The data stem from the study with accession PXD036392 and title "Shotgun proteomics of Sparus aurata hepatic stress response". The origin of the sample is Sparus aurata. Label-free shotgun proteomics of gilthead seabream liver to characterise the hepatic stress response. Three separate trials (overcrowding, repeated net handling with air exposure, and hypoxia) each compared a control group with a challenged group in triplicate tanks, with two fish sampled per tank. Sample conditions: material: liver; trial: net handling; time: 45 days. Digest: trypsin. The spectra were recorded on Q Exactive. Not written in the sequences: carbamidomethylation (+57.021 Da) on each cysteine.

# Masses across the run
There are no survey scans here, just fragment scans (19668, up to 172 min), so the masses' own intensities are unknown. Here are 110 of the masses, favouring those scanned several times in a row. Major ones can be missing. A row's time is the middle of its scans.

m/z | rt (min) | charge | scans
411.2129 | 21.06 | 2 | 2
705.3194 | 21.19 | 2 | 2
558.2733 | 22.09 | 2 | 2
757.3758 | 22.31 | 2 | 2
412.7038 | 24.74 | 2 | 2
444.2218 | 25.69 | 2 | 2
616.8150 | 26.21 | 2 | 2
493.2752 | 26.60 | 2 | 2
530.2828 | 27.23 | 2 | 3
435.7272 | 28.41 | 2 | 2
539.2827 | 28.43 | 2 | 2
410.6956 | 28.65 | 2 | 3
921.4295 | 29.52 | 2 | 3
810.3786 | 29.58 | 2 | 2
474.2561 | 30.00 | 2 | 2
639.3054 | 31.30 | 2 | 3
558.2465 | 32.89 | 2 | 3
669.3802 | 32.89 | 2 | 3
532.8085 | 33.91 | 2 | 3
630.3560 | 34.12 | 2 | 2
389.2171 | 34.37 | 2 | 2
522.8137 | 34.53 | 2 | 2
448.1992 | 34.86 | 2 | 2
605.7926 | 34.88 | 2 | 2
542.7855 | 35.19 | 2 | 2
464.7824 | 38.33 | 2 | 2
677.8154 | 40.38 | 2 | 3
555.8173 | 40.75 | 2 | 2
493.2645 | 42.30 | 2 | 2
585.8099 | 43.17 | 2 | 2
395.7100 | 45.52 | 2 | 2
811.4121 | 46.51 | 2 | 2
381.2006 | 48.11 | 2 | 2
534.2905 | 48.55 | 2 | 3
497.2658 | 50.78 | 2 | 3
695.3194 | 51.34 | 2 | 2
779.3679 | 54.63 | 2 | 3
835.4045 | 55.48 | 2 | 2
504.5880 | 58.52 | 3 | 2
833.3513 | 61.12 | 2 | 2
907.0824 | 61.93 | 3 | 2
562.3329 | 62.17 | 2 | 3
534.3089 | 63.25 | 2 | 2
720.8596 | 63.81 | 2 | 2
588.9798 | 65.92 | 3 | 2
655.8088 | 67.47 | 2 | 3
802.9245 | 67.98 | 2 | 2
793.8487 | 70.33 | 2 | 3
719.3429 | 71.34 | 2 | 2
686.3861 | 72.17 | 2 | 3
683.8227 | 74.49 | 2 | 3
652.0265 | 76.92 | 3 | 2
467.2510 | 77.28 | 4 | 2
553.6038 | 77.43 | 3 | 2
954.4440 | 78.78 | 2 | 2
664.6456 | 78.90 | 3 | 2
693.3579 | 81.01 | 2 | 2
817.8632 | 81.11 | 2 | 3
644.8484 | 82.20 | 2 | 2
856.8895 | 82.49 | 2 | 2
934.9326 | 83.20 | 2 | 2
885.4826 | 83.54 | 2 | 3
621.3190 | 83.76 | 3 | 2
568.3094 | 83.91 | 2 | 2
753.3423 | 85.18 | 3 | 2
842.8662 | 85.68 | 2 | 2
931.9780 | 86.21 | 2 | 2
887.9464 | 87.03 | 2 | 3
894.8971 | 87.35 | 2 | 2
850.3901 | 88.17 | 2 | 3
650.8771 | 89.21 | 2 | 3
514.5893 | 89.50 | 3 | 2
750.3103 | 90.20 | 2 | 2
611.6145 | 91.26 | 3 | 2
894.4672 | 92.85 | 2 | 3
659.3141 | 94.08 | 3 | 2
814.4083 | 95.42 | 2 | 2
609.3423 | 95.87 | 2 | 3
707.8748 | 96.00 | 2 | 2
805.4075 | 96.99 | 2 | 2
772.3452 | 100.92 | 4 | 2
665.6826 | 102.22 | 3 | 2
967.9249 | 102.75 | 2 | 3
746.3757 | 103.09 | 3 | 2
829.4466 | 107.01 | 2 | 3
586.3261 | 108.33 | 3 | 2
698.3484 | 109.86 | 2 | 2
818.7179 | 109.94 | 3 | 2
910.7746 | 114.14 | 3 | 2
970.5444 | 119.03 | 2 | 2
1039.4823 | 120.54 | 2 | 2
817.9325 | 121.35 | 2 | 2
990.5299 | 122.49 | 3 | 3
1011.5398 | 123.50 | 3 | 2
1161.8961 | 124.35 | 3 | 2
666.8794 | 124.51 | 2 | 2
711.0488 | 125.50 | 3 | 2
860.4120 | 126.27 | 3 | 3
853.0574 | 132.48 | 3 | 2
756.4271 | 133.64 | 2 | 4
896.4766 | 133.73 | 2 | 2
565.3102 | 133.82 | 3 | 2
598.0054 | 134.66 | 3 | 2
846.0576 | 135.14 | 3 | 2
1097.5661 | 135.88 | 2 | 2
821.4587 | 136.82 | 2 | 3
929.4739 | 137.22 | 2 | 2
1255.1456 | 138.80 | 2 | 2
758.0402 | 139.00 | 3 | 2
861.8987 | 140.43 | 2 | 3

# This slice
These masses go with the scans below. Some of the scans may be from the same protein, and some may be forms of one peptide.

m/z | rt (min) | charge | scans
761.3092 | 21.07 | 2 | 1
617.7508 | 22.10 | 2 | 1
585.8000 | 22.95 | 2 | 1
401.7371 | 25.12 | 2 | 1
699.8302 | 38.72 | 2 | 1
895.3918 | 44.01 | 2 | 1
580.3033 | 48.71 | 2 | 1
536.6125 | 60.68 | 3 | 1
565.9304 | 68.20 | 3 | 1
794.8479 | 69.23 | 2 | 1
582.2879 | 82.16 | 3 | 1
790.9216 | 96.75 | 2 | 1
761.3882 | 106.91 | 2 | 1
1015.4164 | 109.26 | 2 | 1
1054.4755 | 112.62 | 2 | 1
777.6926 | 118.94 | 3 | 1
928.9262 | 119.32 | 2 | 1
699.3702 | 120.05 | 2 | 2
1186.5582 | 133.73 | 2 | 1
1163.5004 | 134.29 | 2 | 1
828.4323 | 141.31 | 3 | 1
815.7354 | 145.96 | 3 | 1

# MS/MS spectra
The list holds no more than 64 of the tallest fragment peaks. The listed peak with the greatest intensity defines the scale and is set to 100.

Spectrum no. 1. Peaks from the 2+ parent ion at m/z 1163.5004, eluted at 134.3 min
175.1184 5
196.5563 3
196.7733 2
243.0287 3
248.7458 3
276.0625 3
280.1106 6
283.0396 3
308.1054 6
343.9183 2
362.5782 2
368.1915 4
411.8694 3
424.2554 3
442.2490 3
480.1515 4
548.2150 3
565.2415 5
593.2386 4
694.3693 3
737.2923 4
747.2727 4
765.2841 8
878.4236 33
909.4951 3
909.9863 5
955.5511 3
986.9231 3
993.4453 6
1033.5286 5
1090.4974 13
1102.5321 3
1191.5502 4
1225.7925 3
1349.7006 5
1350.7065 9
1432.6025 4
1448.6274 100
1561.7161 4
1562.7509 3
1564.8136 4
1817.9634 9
Candidates:
- GDLGDCFIPCTPN[+0.9840]GCMELIR (prob. 90%)
Fragment annotation:
175.1184 5 y(1)
196.5563 3 unknown
196.7733 2 unknown
243.0287 3 unknown
248.7458 3 unknown
276.0625 3 int. DC
280.1106 6 int. CF-CO
283.0396 3 unknown
308.1054 6 int. CF
343.9183 2 unknown
362.5782 2 unknown
368.1915 4 unknown
411.8694 3 unknown
424.2554 3 unknown
442.2490 3 unknown
480.1515 4 int. GDCF
548.2150 3 unknown
565.2415 5 unknown
593.2386 4 unknown
694.3693 3 unknown
737.2923 4 a(7)
747.2727 4 b(7)-H2O
765.2841 8 b(7)
878.4236 33 y(7)
909.4951 3 unknown
909.9863 5 unknown
955.5511 3 unknown
986.9231 3 unknown
993.4453 6 y(8)
1033.5286 5 unknown
1090.4974 13 y(9)
1102.5321 3 unknown
1191.5502 4 y(10)
1225.7925 3 unknown
1349.7006 5 unknown
1350.7065 9 unknown
1432.6025 4 unknown
1448.6274 100 y(12)
1561.7161 4 y(13)
1562.7509 3 unknown
1564.8136 4 unknown
1817.9634 9 unknown

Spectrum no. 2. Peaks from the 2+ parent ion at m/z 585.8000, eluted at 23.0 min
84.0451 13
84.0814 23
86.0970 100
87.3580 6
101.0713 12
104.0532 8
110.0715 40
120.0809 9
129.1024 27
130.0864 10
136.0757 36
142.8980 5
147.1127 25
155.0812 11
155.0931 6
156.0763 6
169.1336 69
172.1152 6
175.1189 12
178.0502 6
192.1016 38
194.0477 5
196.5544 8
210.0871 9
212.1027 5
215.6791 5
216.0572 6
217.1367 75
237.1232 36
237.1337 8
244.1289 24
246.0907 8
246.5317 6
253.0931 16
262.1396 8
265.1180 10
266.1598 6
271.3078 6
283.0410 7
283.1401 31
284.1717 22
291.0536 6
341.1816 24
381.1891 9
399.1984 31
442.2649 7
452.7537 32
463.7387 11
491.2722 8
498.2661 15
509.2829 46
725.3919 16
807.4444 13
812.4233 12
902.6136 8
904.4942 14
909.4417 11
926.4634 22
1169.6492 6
Candidates:
- IMNSGGIVHDK (prob. 99%)
Fragment annotation:
84.0451 13 unknown
84.0814 23 imm. K-NH3
86.0970 100 imm. L/I
87.3580 6 unknown
101.0713 12 unknown
104.0532 8 imm. M
110.0715 40 imm. H
120.0809 9 unknown
129.1024 27 y(1)-H2O
130.0864 10 y(1)-NH3
136.0757 36 unknown
142.8980 5 unknown
147.1127 25 y(1)
155.0812 11 unknown
155.0931 6 unknown
156.0763 6 unknown
169.1336 69 unknown
172.1152 6 unknown
175.1189 12 unknown
178.0502 6 unknown
192.1016 38 unknown
194.0477 5 unknown
196.5544 8 unknown
210.0871 9 unknown
212.1027 5 unknown
215.6791 5 unknown
216.0572 6 unknown
217.1367 75 a(2)
237.1232 36 unknown
237.1337 8 unknown
244.1289 24 y(2)-H2O
246.0907 8 unknown
246.5317 6 unknown
253.0931 16 unknown
262.1396 8 y(2)
265.1180 10 unknown
266.1598 6 unknown
271.3078 6 unknown
283.0410 7 unknown
283.1401 31 unknown
284.1717 22 unknown
291.0536 6 unknown
341.1816 24 unknown
381.1891 9 y(3)-H2O
399.1984 31 y(3)
442.2649 7 unknown
452.7537 32 unknown
463.7387 11 y(9)^2
491.2722 8 unknown
498.2661 15 y(4)
509.2829 46 unknown
725.3919 16 y(7)
807.4444 13 unknown
812.4233 12 y(8)
902.6136 8 unknown
904.4942 14 unknown
909.4417 11 y(9)-NH3
926.4634 22 y(9)
1169.6492 6 unknown

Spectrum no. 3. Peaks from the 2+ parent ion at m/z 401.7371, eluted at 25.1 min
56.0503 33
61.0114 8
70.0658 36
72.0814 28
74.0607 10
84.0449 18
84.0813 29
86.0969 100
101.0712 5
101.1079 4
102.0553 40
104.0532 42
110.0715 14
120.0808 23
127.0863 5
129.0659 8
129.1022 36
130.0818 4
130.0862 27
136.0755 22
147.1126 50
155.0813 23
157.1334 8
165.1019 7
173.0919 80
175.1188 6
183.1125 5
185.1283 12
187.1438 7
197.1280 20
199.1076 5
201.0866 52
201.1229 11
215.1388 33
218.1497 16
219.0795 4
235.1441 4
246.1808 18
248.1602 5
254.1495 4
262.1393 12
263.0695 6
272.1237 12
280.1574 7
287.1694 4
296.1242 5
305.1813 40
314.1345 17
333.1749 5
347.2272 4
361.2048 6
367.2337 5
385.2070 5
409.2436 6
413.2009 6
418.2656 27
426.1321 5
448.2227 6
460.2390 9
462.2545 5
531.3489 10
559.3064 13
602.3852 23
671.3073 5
Candidates:
- AEAIISAK (prob. 99%)
Fragment annotation:
56.0503 33 unknown
61.0114 8 unknown
70.0658 36 unknown
72.0814 28 unknown
74.0607 10 unknown
84.0449 18 imm. E-H2O
84.0813 29 imm. K-NH3
86.0969 100 imm. L/I
101.0712 5 unknown
101.1079 4 imm. K
102.0553 40 imm. E
104.0532 42 unknown
110.0715 14 unknown
120.0808 23 unknown
127.0863 5 unknown
129.0659 8 unknown
129.1022 36 y(1)-H2O
130.0818 4 unknown
130.0862 27 y(1)-NH3
136.0755 22 unknown
147.1126 50 y(1)
155.0813 23 unknown
157.1334 8 int. AI-CO
165.1019 7 unknown
173.0919 80 a(2)
175.1188 6 unknown
183.1125 5 unknown
185.1283 12 int. AI
187.1438 7 unknown
197.1280 20 unknown
199.1076 5 unknown
201.0866 52 b(2)
201.1229 11 y(2)-NH3
215.1388 33 unknown
218.1497 16 y(2)
219.0795 4 unknown
235.1441 4 unknown
246.1808 18 unknown
248.1602 5 unknown
254.1495 4 unknown
262.1393 12 unknown
263.0695 6 unknown
272.1237 12 b(3)
280.1574 7 unknown
287.1694 4 y(3)-H2O
296.1242 5 unknown
305.1813 40 y(3)
314.1345 17 unknown
333.1749 5 unknown
347.2272 4 unknown
361.2048 6 unknown
367.2337 5 unknown
385.2070 5 b(4)
409.2436 6 unknown
413.2009 6 unknown
418.2656 27 y(4)
426.1321 5 unknown
448.2227 6 unknown
460.2390 9 unknown
462.2545 5 unknown
531.3489 10 y(5)
559.3064 13 unknown
602.3852 23 y(6)
671.3073 5 unknown

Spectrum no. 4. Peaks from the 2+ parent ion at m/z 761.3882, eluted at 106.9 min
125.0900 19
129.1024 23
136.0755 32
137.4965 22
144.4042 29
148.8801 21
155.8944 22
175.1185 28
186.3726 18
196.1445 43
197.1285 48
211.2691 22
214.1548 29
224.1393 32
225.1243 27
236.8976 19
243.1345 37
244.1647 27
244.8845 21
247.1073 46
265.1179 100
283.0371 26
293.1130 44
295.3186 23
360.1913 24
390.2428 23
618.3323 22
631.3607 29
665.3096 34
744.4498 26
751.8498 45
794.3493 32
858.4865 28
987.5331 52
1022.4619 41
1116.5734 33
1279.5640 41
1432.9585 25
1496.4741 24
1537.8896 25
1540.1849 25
Candidates:
- EYIEENLELLEK (prob. 99%)
Fragment annotation:
125.0900 19 unknown
129.1024 23 y(1)-H2O
136.0755 32 imm. Y
137.4965 22 unknown
144.4042 29 unknown
148.8801 21 unknown
155.8944 22 unknown
175.1185 28 unknown
186.3726 18 unknown
196.1445 43 unknown
197.1285 48 unknown
211.2691 22 unknown
214.1548 29 unknown
224.1393 32 unknown
225.1243 27 unknown
236.8976 19 unknown
243.1345 37 unknown
244.1647 27 unknown
244.8845 21 unknown
247.1073 46 unknown
265.1179 100 a(2)
283.0371 26 unknown
293.1130 44 b(2)
295.3186 23 unknown
360.1913 24 unknown
390.2428 23 unknown
618.3323 22 unknown
631.3607 29 y(5)
665.3096 34 unknown
744.4498 26 y(6)
751.8498 45 unknown
794.3493 32 unknown
858.4865 28 y(7)
987.5331 52 y(8)
1022.4619 41 unknown
1116.5734 33 y(9)
1279.5640 41 unknown
1432.9585 25 unknown
1496.4741 24 unknown
1537.8896 25 unknown
1540.1849 25 unknown

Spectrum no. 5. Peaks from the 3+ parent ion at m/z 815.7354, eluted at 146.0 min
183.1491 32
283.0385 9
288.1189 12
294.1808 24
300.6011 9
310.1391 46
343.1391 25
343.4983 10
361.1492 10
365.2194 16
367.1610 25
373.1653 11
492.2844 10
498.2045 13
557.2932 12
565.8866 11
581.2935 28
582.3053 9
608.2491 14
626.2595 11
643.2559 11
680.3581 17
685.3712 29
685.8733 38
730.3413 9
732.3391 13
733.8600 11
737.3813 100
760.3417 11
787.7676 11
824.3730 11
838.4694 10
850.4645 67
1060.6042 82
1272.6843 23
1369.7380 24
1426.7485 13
Candidates:
- SSWWGGVQMGPPDPILGVSEAFK (prob. 99%)
Fragment annotation:
183.1491 32 unknown
283.0385 9 unknown
288.1189 12 int. SEA
294.1808 24 y(2)
300.6011 9 unknown
310.1391 46 int. PPD
343.1391 25 b(3)-H2O
343.4983 10 unknown
361.1492 10 b(3)
365.2194 16 y(3)
367.1610 25 int. GPPD
373.1653 11 int. WW
492.2844 10 unknown
498.2045 13 unknown
557.2932 12 unknown
565.8866 11 unknown
581.2935 28 y(5)
582.3053 9 unknown
608.2491 14 unknown
626.2595 11 unknown
643.2559 11 b(6)-H2O
680.3581 17 y(6)
685.3712 29 y(13)^2
685.8733 38 y(13)^2 M+1
730.3413 9 unknown
732.3391 13 unknown
733.8600 11 unknown
737.3813 100 y(7)
760.3417 11 b(7)
787.7676 11 unknown
824.3730 11 unknown
838.4694 10 unknown
850.4645 67 y(8)
1060.6042 82 y(10)
1272.6843 23 y(12)
1369.7380 24 y(13)
1426.7485 13 y(14)

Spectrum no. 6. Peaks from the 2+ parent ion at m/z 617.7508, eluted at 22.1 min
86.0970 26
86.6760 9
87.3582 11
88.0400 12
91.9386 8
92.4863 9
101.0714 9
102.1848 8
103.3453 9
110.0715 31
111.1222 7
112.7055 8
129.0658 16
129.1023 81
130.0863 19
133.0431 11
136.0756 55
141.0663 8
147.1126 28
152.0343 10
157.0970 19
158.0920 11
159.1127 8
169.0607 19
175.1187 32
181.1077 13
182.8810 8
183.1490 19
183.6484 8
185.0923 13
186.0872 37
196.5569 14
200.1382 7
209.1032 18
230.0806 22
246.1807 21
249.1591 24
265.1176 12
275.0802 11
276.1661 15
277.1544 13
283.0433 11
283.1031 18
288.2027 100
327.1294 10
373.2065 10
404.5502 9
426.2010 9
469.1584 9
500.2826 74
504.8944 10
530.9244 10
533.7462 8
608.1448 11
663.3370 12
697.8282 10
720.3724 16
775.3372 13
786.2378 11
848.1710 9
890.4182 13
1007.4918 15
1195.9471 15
Candidates:
- GQNCCDPDLR (prob. 99%)
Fragment annotation:
86.0970 26 imm. L/I
86.6760 9 unknown
87.3582 11 unknown
88.0400 12 imm. D
91.9386 8 unknown
92.4863 9 unknown
101.0714 9 imm. Q
102.1848 8 unknown
103.3453 9 unknown
110.0715 31 unknown
111.1222 7 unknown
112.7055 8 unknown
129.0658 16 unknown
129.1023 81 unknown
130.0863 19 unknown
133.0431 11 imm. C(cam)
136.0756 55 unknown
141.0663 8 unknown
147.1126 28 unknown
152.0343 10 unknown
157.0970 19 unknown
158.0920 11 a(2)
159.1127 8 unknown
169.0607 19 b(2)-NH3
175.1187 32 y(1)
181.1077 13 unknown
182.8810 8 unknown
183.1490 19 unknown
183.6484 8 unknown
185.0923 13 unknown
186.0872 37 b(2)
196.5569 14 unknown
200.1382 7 unknown
209.1032 18 unknown
230.0806 22 unknown
246.1807 21 unknown
249.1591 24 unknown
265.1176 12 unknown
275.0802 11 unknown
276.1661 15 unknown
277.1544 13 unknown
283.0433 11 unknown
283.1031 18 b(3)-NH3
288.2027 100 y(2)
327.1294 10 unknown
373.2065 10 unknown
404.5502 9 unknown
426.2010 9 unknown
469.1584 9 unknown
500.2826 74 y(4)
504.8944 10 unknown
530.9244 10 unknown
533.7462 8 unknown
608.1448 11 unknown
663.3370 12 unknown
697.8282 10 unknown
720.3724 16 unknown
775.3372 13 y(6)
786.2378 11 unknown
848.1710 9 unknown
890.4182 13 unknown
1007.4918 15 unknown
1195.9471 15 unknown

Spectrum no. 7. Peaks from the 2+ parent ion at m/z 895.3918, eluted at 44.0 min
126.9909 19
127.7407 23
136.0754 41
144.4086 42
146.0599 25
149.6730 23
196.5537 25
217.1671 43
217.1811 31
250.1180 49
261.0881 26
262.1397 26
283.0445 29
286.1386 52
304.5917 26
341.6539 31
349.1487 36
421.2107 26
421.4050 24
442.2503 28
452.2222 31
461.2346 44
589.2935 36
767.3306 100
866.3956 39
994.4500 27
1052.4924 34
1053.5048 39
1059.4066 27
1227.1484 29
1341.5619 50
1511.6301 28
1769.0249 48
Candidates:
- VADYCESNYVQAQDK (prob. 90%)
Fragment annotation:
126.9909 19 unknown
127.7407 23 unknown
136.0754 41 imm. Y
144.4086 42 unknown
146.0599 25 unknown
149.6730 23 unknown
196.5537 25 unknown
217.1671 43 unknown
217.1811 31 unknown
250.1180 49 unknown
261.0881 26 unknown
262.1397 26 y(2)
283.0445 29 unknown
286.1386 52 b(3)
304.5917 26 unknown
341.6539 31 unknown
349.1487 36 unknown
421.2107 26 unknown
421.4050 24 unknown
442.2503 28 unknown
452.2222 31 unknown
461.2346 44 y(4)
589.2935 36 y(5)
767.3306 100 unknown
866.3956 39 unknown
994.4500 27 unknown
1052.4924 34 y(9)
1053.5048 39 y(9) M+1
1059.4066 27 unknown
1227.1484 29 unknown
1341.5619 50 y(11)
1511.6301 28 unknown
1769.0249 48 unknown
Likely also present: NYATDDDQVAEDNYR (2+, m/z 894.87): b(3) 349.1487, y(3) 452.2222, y(6) 767.3306, y(7) 866.3956, y(8) 994.4500, y(13) 1511.6301

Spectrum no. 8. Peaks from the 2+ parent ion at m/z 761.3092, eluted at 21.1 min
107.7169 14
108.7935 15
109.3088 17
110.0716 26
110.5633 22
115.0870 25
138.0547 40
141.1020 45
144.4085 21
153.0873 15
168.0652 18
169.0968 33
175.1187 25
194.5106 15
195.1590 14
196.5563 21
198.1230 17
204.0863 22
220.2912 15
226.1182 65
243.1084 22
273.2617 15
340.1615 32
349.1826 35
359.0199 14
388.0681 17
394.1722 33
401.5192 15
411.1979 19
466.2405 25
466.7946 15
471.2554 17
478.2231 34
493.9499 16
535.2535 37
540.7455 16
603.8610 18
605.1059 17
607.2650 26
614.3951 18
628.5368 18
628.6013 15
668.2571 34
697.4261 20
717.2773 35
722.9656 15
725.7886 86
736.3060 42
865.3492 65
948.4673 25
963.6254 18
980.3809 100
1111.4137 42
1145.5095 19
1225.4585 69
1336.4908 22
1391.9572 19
Candidates:
- APQNMDEEEESSR (prob. 99%)
Fragment annotation:
107.7169 14 unknown
108.7935 15 unknown
109.3088 17 unknown
110.0716 26 unknown
110.5633 22 unknown
115.0870 25 unknown
138.0547 40 unknown
141.1020 45 a(2)
144.4085 21 unknown
153.0873 15 unknown
168.0652 18 unknown
169.0968 33 b(2)
175.1187 25 y(1)
194.5106 15 unknown
195.1590 14 unknown
196.5563 21 unknown
198.1230 17 int. PQ-CO
204.0863 22 unknown
220.2912 15 unknown
226.1182 65 int. PQ
243.1084 22 int. QN
273.2617 15 unknown
340.1615 32 int. PQN
349.1826 35 y(3)
359.0199 14 unknown
388.0681 17 unknown
394.1722 33 b(4)-NH3
401.5192 15 unknown
411.1979 19 b(4)
466.2405 25 unknown
466.7946 15 unknown
471.2554 17 unknown
478.2231 34 y(4)
493.9499 16 unknown
535.2535 37 unknown
540.7455 16 unknown
603.8610 18 unknown
605.1059 17 unknown
607.2650 26 y(5)
614.3951 18 unknown
628.5368 18 unknown
628.6013 15 unknown
668.2571 34 y(11)-H2O^2
697.4261 20 unknown
717.2773 35 y(12)-NH3^2
722.9656 15 unknown
725.7886 86 y(12)^2
736.3060 42 y(6)
865.3492 65 y(7)
948.4673 25 unknown
963.6254 18 unknown
980.3809 100 y(8)
1111.4137 42 y(9)
1145.5095 19 unknown
1225.4585 69 y(10)
1336.4908 22 y(11)-NH3
1391.9572 19 unknown

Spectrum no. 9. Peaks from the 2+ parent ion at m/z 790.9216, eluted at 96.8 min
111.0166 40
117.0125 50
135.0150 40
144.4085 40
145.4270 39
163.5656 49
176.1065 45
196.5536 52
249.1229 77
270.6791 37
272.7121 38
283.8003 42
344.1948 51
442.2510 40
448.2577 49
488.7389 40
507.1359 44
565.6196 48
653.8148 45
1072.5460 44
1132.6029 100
Candidates:
- FTISPSTTQVAGIMK (prob. 60%)
Fragment annotation:
111.0166 40 unknown
117.0125 50 unknown
135.0150 40 unknown
144.4085 40 unknown
145.4270 39 unknown
163.5656 49 unknown
176.1065 45 unknown
196.5536 52 unknown
249.1229 77 b(2)
270.6791 37 unknown
272.7121 38 unknown
283.8003 42 unknown
344.1948 51 b(3)-H2O
442.2510 40 unknown
448.2577 49 y(4)
488.7389 40 unknown
507.1359 44 unknown
565.6196 48 unknown
653.8148 45 unknown
1072.5460 44 unknown
1132.6029 100 y(11)

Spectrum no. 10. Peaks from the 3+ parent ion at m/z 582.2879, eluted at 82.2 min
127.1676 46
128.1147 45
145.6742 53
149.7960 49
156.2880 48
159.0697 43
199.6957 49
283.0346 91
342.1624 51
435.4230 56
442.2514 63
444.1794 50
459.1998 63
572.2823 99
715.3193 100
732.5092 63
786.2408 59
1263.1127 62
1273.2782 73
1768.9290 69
Candidates:
- HSSFLPFTIPHCSSK (prob. 60%)
Fragment annotation:
127.1676 46 unknown
128.1147 45 unknown
145.6742 53 unknown
149.7960 49 unknown
156.2880 48 unknown
159.0697 43 unknown
199.6957 49 unknown
283.0346 91 unknown
342.1624 51 unknown
435.4230 56 unknown
442.2514 63 unknown
444.1794 50 unknown
459.1998 63 b(4)
572.2823 99 b(5)
715.3193 100 y(6)
732.5092 63 unknown
786.2408 59 unknown
1263.1127 62 unknown
1273.2782 73 unknown
1768.9290 69 unknown

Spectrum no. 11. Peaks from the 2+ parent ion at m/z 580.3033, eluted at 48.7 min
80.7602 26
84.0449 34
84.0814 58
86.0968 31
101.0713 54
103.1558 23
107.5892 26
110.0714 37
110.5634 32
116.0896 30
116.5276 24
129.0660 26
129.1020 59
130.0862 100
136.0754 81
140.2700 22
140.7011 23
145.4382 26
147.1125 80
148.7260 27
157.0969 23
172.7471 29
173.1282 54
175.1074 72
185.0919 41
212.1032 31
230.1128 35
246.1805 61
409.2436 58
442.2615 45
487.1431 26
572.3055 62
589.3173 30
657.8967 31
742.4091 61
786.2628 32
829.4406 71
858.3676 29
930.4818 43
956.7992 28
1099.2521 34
Candidates:
- GATTSGLYYVK (prob. 99%)
Fragment annotation:
80.7602 26 unknown
84.0449 34 unknown
84.0814 58 imm. K-NH3
86.0968 31 imm. L/I
101.0713 54 a(2)
103.1558 23 unknown
107.5892 26 unknown
110.0714 37 unknown
110.5634 32 unknown
116.0896 30 unknown
116.5276 24 unknown
129.0660 26 b(2)
129.1020 59 y(1)-H2O
130.0862 100 y(1)-NH3
136.0754 81 imm. Y
140.2700 22 unknown
140.7011 23 unknown
145.4382 26 unknown
147.1125 80 y(1)
148.7260 27 unknown
157.0969 23 unknown
172.7471 29 unknown
173.1282 54 unknown
175.1074 72 unknown
185.0919 41 unknown
212.1032 31 b(3)-H2O
230.1128 35 b(3)
246.1805 61 y(2)
409.2436 58 y(3)
442.2615 45 unknown
487.1431 26 unknown
572.3055 62 y(4)
589.3173 30 unknown
657.8967 31 unknown
742.4091 61 y(6)
786.2628 32 unknown
829.4406 71 y(7)
858.3676 29 unknown
930.4818 43 y(8)
956.7992 28 unknown
1099.2521 34 unknown

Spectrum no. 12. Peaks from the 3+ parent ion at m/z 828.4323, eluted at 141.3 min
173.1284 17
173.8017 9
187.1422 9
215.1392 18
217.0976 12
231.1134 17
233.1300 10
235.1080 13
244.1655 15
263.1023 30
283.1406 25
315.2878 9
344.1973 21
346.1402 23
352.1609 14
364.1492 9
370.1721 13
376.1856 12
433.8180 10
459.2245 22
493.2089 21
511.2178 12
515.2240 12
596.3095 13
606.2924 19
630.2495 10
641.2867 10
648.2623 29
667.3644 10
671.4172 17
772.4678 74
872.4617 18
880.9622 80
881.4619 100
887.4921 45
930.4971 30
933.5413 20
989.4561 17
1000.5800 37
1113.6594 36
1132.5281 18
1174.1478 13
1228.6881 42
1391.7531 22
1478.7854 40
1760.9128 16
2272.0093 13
Candidates:
- FDFTLVPGQSYDLLDTGTLRPK (prob. 98%)
Fragment annotation:
173.1284 17 unknown
173.8017 9 unknown
187.1422 9 int. TL-CO
215.1392 18 int. TL
217.0976 12 unknown
231.1134 17 unknown
233.1300 10 unknown
235.1080 13 a(2)
244.1655 15 y(2)
263.1023 30 b(2)
283.1406 25 int. PGQ
315.2878 9 unknown
344.1973 21 unknown
346.1402 23 int. DFT-H2O
352.1609 14 unknown
364.1492 9 int. DFT
370.1721 13 int. PGQS
376.1856 12 unknown
433.8180 10 unknown
459.2245 22 unknown
493.2089 21 b(4)-H2O
511.2178 12 b(4)
515.2240 12 unknown
596.3095 13 unknown
606.2924 19 b(5)-H2O
630.2495 10 unknown
641.2867 10 unknown
648.2623 29 int. PGQSYD
667.3644 10 unknown
671.4172 17 y(6)
772.4678 74 y(7)
872.4617 18 unknown
880.9622 80 y(16)^2
881.4619 100 y(16)^2 M+1
887.4921 45 y(8)
930.4971 30 y(17)^2
933.5413 20 unknown
989.4561 17 unknown
1000.5800 37 y(9)
1113.6594 36 y(10)
1132.5281 18 unknown
1174.1478 13 unknown
1228.6881 42 y(11)
1391.7531 22 y(12)
1478.7854 40 y(13)
1760.9128 16 y(16)
2272.0093 13 unknown

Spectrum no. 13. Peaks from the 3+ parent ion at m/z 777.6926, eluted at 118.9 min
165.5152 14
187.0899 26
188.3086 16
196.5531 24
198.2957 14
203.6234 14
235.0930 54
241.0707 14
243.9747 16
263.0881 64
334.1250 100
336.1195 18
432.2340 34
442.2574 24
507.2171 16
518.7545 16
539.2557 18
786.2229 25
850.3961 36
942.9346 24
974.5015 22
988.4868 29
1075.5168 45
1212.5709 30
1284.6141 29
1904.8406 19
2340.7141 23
Candidates:
- MMALWGGETAAHSLAQEDAWR (prob. 90%)
Fragment annotation:
165.5152 14 unknown
187.0899 26 unknown
188.3086 16 unknown
196.5531 24 unknown
198.2957 14 unknown
203.6234 14 unknown
235.0930 54 a(2)
241.0707 14 unknown
243.9747 16 unknown
263.0881 64 b(2)
334.1250 100 b(3)
336.1195 18 unknown
432.2340 34 y(3)
442.2574 24 unknown
507.2171 16 unknown
518.7545 16 unknown
539.2557 18 unknown
786.2229 25 unknown
850.3961 36 unknown
942.9346 24 y(17)^2
974.5015 22 unknown
988.4868 29 y(8)
1075.5168 45 y(9)
1212.5709 30 y(10)
1284.6141 29 unknown
1904.8406 19 unknown
2340.7141 23 unknown

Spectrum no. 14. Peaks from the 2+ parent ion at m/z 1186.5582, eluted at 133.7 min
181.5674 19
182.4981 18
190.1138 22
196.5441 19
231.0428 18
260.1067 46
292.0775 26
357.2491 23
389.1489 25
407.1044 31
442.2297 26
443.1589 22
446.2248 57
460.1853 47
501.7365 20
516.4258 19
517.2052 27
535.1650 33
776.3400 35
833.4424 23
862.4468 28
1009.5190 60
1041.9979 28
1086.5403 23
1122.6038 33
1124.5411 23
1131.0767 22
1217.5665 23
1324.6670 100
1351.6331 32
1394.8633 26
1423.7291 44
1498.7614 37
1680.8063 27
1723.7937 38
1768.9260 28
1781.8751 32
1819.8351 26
Candidates:
- MQEAMTQEVSDIFSDTTTPIK (prob. 99%)
Fragment annotation:
181.5674 19 unknown
182.4981 18 unknown
190.1138 22 unknown
196.5441 19 unknown
231.0428 18 unknown
260.1067 46 b(2)
292.0775 26 unknown
357.2491 23 y(3)
389.1489 25 b(3)
407.1044 31 unknown
442.2297 26 unknown
443.1589 22 b(4)-NH3
446.2248 57 unknown
460.1853 47 b(4)
501.7365 20 unknown
516.4258 19 unknown
517.2052 27 unknown
535.1650 33 unknown
776.3400 35 unknown
833.4424 23 unknown
862.4468 28 y(8)
1009.5190 60 y(9)
1041.9979 28 unknown
1086.5403 23 unknown
1122.6038 33 y(10)
1124.5411 23 unknown
1131.0767 22 unknown
1217.5665 23 unknown
1324.6670 100 y(12)
1351.6331 32 unknown
1394.8633 26 unknown
1423.7291 44 y(13)
1498.7614 37 unknown
1680.8063 27 unknown
1723.7937 38 unknown
1768.9260 28 unknown
1781.8751 32 y(16)
1819.8351 26 unknown

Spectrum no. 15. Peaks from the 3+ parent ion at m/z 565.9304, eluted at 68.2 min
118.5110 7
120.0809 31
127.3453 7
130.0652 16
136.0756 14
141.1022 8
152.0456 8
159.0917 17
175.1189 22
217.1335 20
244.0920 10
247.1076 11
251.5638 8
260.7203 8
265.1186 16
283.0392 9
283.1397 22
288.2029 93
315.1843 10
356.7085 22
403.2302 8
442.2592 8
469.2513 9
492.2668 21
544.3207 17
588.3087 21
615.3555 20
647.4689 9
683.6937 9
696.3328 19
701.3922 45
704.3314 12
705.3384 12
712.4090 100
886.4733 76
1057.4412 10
Candidates: not identified

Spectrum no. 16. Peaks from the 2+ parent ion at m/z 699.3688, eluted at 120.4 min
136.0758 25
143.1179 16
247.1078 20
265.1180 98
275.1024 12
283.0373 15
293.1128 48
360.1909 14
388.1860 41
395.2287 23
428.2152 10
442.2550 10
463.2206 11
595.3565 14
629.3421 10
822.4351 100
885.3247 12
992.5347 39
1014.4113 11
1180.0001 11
Candidates:
- EYLGIGGLAEFTK (prob. 90%)
Fragment annotation:
136.0758 25 imm. Y
143.1179 16 unknown
247.1078 20 unknown
265.1180 98 a(2)
275.1024 12 b(2)-H2O
283.0373 15 unknown
293.1128 48 b(2)
360.1909 14 unknown
388.1860 41 b(3)-H2O
395.2287 23 y(3)
428.2152 10 unknown
442.2550 10 unknown
463.2206 11 b(4)
595.3565 14 unknown
629.3421 10 unknown
822.4351 100 y(8)
885.3247 12 unknown
992.5347 39 y(10)
1014.4113 11 unknown
1180.0001 11 unknown

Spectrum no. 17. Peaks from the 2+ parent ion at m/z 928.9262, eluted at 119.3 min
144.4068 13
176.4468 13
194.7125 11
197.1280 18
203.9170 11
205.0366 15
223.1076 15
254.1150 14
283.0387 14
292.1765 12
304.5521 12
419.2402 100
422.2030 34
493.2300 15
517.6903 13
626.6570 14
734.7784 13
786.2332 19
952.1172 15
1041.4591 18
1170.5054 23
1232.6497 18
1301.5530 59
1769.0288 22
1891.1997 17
Candidates:
- QLNTVMETDGSFDPFR (prob. 90%)
Fragment annotation:
144.4068 13 unknown
176.4468 13 unknown
194.7125 11 unknown
197.1280 18 unknown
203.9170 11 unknown
205.0366 15 unknown
223.1076 15 unknown
254.1150 14 unknown
283.0387 14 unknown
292.1765 12 unknown
304.5521 12 unknown
419.2402 100 y(3)
422.2030 34 unknown
493.2300 15 unknown
517.6903 13 unknown
626.6570 14 unknown
734.7784 13 unknown
786.2332 19 unknown
952.1172 15 unknown
1041.4591 18 y(9)
1170.5054 23 y(10)
1232.6497 18 unknown
1301.5530 59 y(11)
1769.0288 22 unknown
1891.1997 17 unknown

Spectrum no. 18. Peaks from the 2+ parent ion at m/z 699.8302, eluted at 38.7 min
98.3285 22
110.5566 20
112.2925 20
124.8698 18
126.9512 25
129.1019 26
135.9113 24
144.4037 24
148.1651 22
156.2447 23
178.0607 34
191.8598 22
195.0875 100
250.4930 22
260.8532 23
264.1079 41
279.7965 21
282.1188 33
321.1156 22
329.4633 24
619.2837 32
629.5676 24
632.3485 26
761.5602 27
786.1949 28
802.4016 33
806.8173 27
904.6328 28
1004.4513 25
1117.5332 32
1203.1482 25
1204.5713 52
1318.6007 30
Candidates:
- GHSLSDGLDDVQR (prob. 90%)
Fragment annotation:
98.3285 22 unknown
110.5566 20 unknown
112.2925 20 unknown
124.8698 18 unknown
126.9512 25 unknown
129.1019 26 unknown
135.9113 24 unknown
144.4037 24 unknown
148.1651 22 unknown
156.2447 23 unknown
178.0607 34 unknown
191.8598 22 unknown
195.0875 100 b(2)
250.4930 22 unknown
260.8532 23 unknown
264.1079 41 b(3)-H2O
279.7965 21 unknown
282.1188 33 b(3)
321.1156 22 unknown
329.4633 24 unknown
619.2837 32 unknown
629.5676 24 unknown
632.3485 26 unknown
761.5602 27 unknown
786.1949 28 unknown
802.4016 33 y(7)
806.8173 27 unknown
904.6328 28 unknown
1004.4513 25 y(9)
1117.5332 32 y(10)
1203.1482 25 unknown
1204.5713 52 y(11)
1318.6007 30 unknown

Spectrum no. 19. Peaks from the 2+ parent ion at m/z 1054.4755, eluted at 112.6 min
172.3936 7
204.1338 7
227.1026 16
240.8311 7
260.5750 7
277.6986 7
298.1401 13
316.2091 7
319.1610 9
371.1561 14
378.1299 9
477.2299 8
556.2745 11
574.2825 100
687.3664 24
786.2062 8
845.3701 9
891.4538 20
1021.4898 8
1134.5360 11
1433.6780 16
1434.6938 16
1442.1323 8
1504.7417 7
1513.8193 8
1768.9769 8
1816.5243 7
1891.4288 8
Candidates:
- FDDPEAGLENEGFLPSADGK (prob. 99%)
Fragment annotation:
172.3936 7 unknown
204.1338 7 y(2)
227.1026 16 int. PE
240.8311 7 unknown
260.5750 7 unknown
277.6986 7 unknown
298.1401 13 int. PEA
316.2091 7 unknown
319.1610 9 y(3)
371.1561 14 int. PSAD
378.1299 9 b(3)
477.2299 8 y(5)
556.2745 11 y(6)-H2O
574.2825 100 y(6)
687.3664 24 y(7)
786.2062 8 unknown
845.3701 9 b(8)
891.4538 20 y(9)
1021.4898 8 unknown
1134.5360 11 y(11)
1433.6780 16 y(14)
1434.6938 16 unknown
1442.1323 8 unknown
1504.7417 7 y(15)
1513.8193 8 unknown
1768.9769 8 unknown
1816.5243 7 unknown
1891.4288 8 unknown

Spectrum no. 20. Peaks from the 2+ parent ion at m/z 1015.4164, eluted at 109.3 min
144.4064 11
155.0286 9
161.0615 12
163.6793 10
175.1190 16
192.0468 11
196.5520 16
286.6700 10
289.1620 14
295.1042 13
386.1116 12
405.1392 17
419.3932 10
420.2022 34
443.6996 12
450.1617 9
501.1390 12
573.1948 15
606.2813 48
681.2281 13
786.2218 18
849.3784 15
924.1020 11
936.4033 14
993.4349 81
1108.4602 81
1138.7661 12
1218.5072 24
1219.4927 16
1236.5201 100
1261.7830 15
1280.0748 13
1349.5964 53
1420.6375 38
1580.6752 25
Candidates:
- YDGNCALQDGSGWWMNR (prob. 99%)
Fragment annotation:
144.4064 11 unknown
155.0286 9 unknown
161.0615 12 unknown
163.6793 10 unknown
175.1190 16 y(1)
192.0468 11 unknown
196.5520 16 unknown
286.6700 10 unknown
289.1620 14 y(2)
295.1042 13 unknown
386.1116 12 unknown
405.1392 17 unknown
419.3932 10 unknown
420.2022 34 y(3)
443.6996 12 unknown
450.1617 9 b(4)
501.1390 12 unknown
573.1948 15 unknown
606.2813 48 y(4)
681.2281 13 b(6)
786.2218 18 unknown
849.3784 15 y(6)
924.1020 11 unknown
936.4033 14 unknown
993.4349 81 y(8)
1108.4602 81 y(9)
1138.7661 12 unknown
1218.5072 24 y(10)-H2O
1219.4927 16 y(10)-NH3
1236.5201 100 y(10)
1261.7830 15 unknown
1280.0748 13 unknown
1349.5964 53 y(11)
1420.6375 38 y(12)
1580.6752 25 y(13)

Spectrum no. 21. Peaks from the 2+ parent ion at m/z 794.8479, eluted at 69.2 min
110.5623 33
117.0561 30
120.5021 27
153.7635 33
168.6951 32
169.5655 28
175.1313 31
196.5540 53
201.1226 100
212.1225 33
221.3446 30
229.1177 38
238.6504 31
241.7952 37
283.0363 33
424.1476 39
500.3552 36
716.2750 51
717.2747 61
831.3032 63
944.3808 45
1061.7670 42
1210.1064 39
Candidates:
- DITDSLIDHCEDR (prob. 90%)
Fragment annotation:
110.5623 33 unknown
117.0561 30 unknown
120.5021 27 unknown
153.7635 33 unknown
168.6951 32 unknown
169.5655 28 unknown
175.1313 31 unknown
196.5540 53 unknown
201.1226 100 a(2)
212.1225 33 unknown
221.3446 30 unknown
229.1177 38 b(2)
238.6504 31 unknown
241.7952 37 unknown
283.0363 33 unknown
424.1476 39 unknown
500.3552 36 unknown
716.2750 51 y(5)
717.2747 61 unknown
831.3032 63 y(6)
944.3808 45 y(7)
1061.7670 42 unknown
1210.1064 39 unknown

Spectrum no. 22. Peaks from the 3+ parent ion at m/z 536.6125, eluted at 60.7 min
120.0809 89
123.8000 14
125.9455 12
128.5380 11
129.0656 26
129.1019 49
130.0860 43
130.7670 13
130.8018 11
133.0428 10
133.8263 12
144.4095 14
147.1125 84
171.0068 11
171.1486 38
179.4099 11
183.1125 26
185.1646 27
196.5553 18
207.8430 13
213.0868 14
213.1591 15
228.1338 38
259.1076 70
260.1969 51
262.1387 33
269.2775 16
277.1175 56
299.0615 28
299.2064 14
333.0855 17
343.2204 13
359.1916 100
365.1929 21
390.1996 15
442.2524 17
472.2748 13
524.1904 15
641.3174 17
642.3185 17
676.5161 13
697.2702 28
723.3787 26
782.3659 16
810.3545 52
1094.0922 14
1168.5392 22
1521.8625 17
Candidates:
- GAVVIDCGINHIPDK (prob. 99%)
Fragment annotation:
120.0809 89 unknown
123.8000 14 unknown
125.9455 12 unknown
128.5380 11 unknown
129.0656 26 b(2)
129.1019 49 y(1)-H2O
130.0860 43 y(1)-NH3
130.7670 13 unknown
130.8018 11 unknown
133.0428 10 imm. C(cam)
133.8263 12 unknown
144.4095 14 unknown
147.1125 84 y(1)
171.0068 11 unknown
171.1486 38 unknown
179.4099 11 unknown
183.1125 26 unknown
185.1646 27 unknown
196.5553 18 unknown
207.8430 13 unknown
213.0868 14 unknown
213.1591 15 unknown
228.1338 38 b(3)
259.1076 70 unknown
260.1969 51 unknown
262.1387 33 y(2)
269.2775 16 unknown
277.1175 56 unknown
299.0615 28 unknown
299.2064 14 unknown
333.0855 17 int. DCG
343.2204 13 unknown
359.1916 100 y(3)
365.1929 21 int. INH
390.1996 15 unknown
442.2524 17 unknown
472.2748 13 y(4)
524.1904 15 unknown
641.3174 17 y(11)^2
642.3185 17 unknown
676.5161 13 unknown
697.2702 28 unknown
723.3787 26 y(6)
782.3659 16 unknown
810.3545 52 unknown
1094.0922 14 unknown
1168.5392 22 y(10)
1521.8625 17 unknown

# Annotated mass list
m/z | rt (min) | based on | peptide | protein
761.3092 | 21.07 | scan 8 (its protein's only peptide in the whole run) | APQNMDEEEESSR | SLC25A36 (rests on one peptide)
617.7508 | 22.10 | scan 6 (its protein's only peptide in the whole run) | GQNCCDPDLR | FTO (rests on one peptide)
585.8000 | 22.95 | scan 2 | IMNSGGIVHDK | a variant or close relative of Cholesterol 24-hydroxylase (A0A671V6V6)
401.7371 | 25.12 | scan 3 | AEAIISAK | GOT2
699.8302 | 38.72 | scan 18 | GHSLSDGLDDVQR | MTX2
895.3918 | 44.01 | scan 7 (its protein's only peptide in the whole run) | VADYCESNYVQAQDK | ABI1 (rests on one peptide)
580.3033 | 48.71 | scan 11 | GATTSGLYYVK | FGG
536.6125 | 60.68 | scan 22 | GAVVIDCGINHIPDK | MTHFD1
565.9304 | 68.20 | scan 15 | unknown | -
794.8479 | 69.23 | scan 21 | DITDSLIDHCEDR | cyp1a1
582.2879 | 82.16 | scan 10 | HSSFLPFTIPHCSSK (uncertain) | cyp1a1, if the peptide is right
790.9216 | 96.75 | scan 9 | FTISPSTTQVAGIMK (uncertain) | CAPZA2, if the peptide is right
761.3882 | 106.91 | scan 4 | EYIEENLELLEK | MTHFD1
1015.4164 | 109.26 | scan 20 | YDGNCALQDGSGWWMNR | FGG
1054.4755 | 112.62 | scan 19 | FDDPEAGLENEGFLPSADGK | SLC38A3
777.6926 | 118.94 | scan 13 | MMALWGGETAAHSLAQEDAWR | Peroxisomal succinyl-coenzyme A thioesterase-like (A0A671YKR2)
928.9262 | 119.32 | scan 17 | QLNTVMETDGSFDPFR | cyp1a1
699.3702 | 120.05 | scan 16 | EYLGIGGLAEFTK | GOT2
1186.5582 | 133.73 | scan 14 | MQEAMTQEVSDIFSDTTTPIK | VCL
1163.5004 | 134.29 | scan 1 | GDLGDCFIPCTPN[+0.9840]GCMELIR | MTHFD1
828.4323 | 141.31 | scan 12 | FDFTLVPGQSYDLLDTGTLRPK | Cholesterol 24-hydroxylase (A0A671V6V6)
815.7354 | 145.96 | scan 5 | SSWWGGVQMGPPDPILGVSEAFK | GOT2

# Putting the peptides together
- Scans 1, 4 and 22: 3 peptides of C-1-tetrahydrofolate synthase, cytoplasmic (MTHFD1, A0A671XDP2). These scans cover residues 137-156, 229-243 and 721-732 of its 934 residues.
- Scans 2 and 12: 2 peptides of Cholesterol 24-hydroxylase (LOC115573549, A0A671V6V6) or of its close relatives.
- Scans 3, 5 and 16: 3 peptides of Aspartate aminotransferase (GOT2, A0A671UCE4). These scans cover residues 28-50, 81-88 and 93-105 of its 428 residues.
- Scans 11 and 20: 2 peptides of Fibrinogen gamma chain (FGG, A0A671YIN0). These scans cover residues 182-192 and 344-360 of its 433 residues.
- Scans 17 and 21: 2 peptides of Cytochrome P450 1A1 (cyp1a1, O42457). These scans cover residues 178-193 and 285-297 of its 521 residues. Scan 10 may belong here too.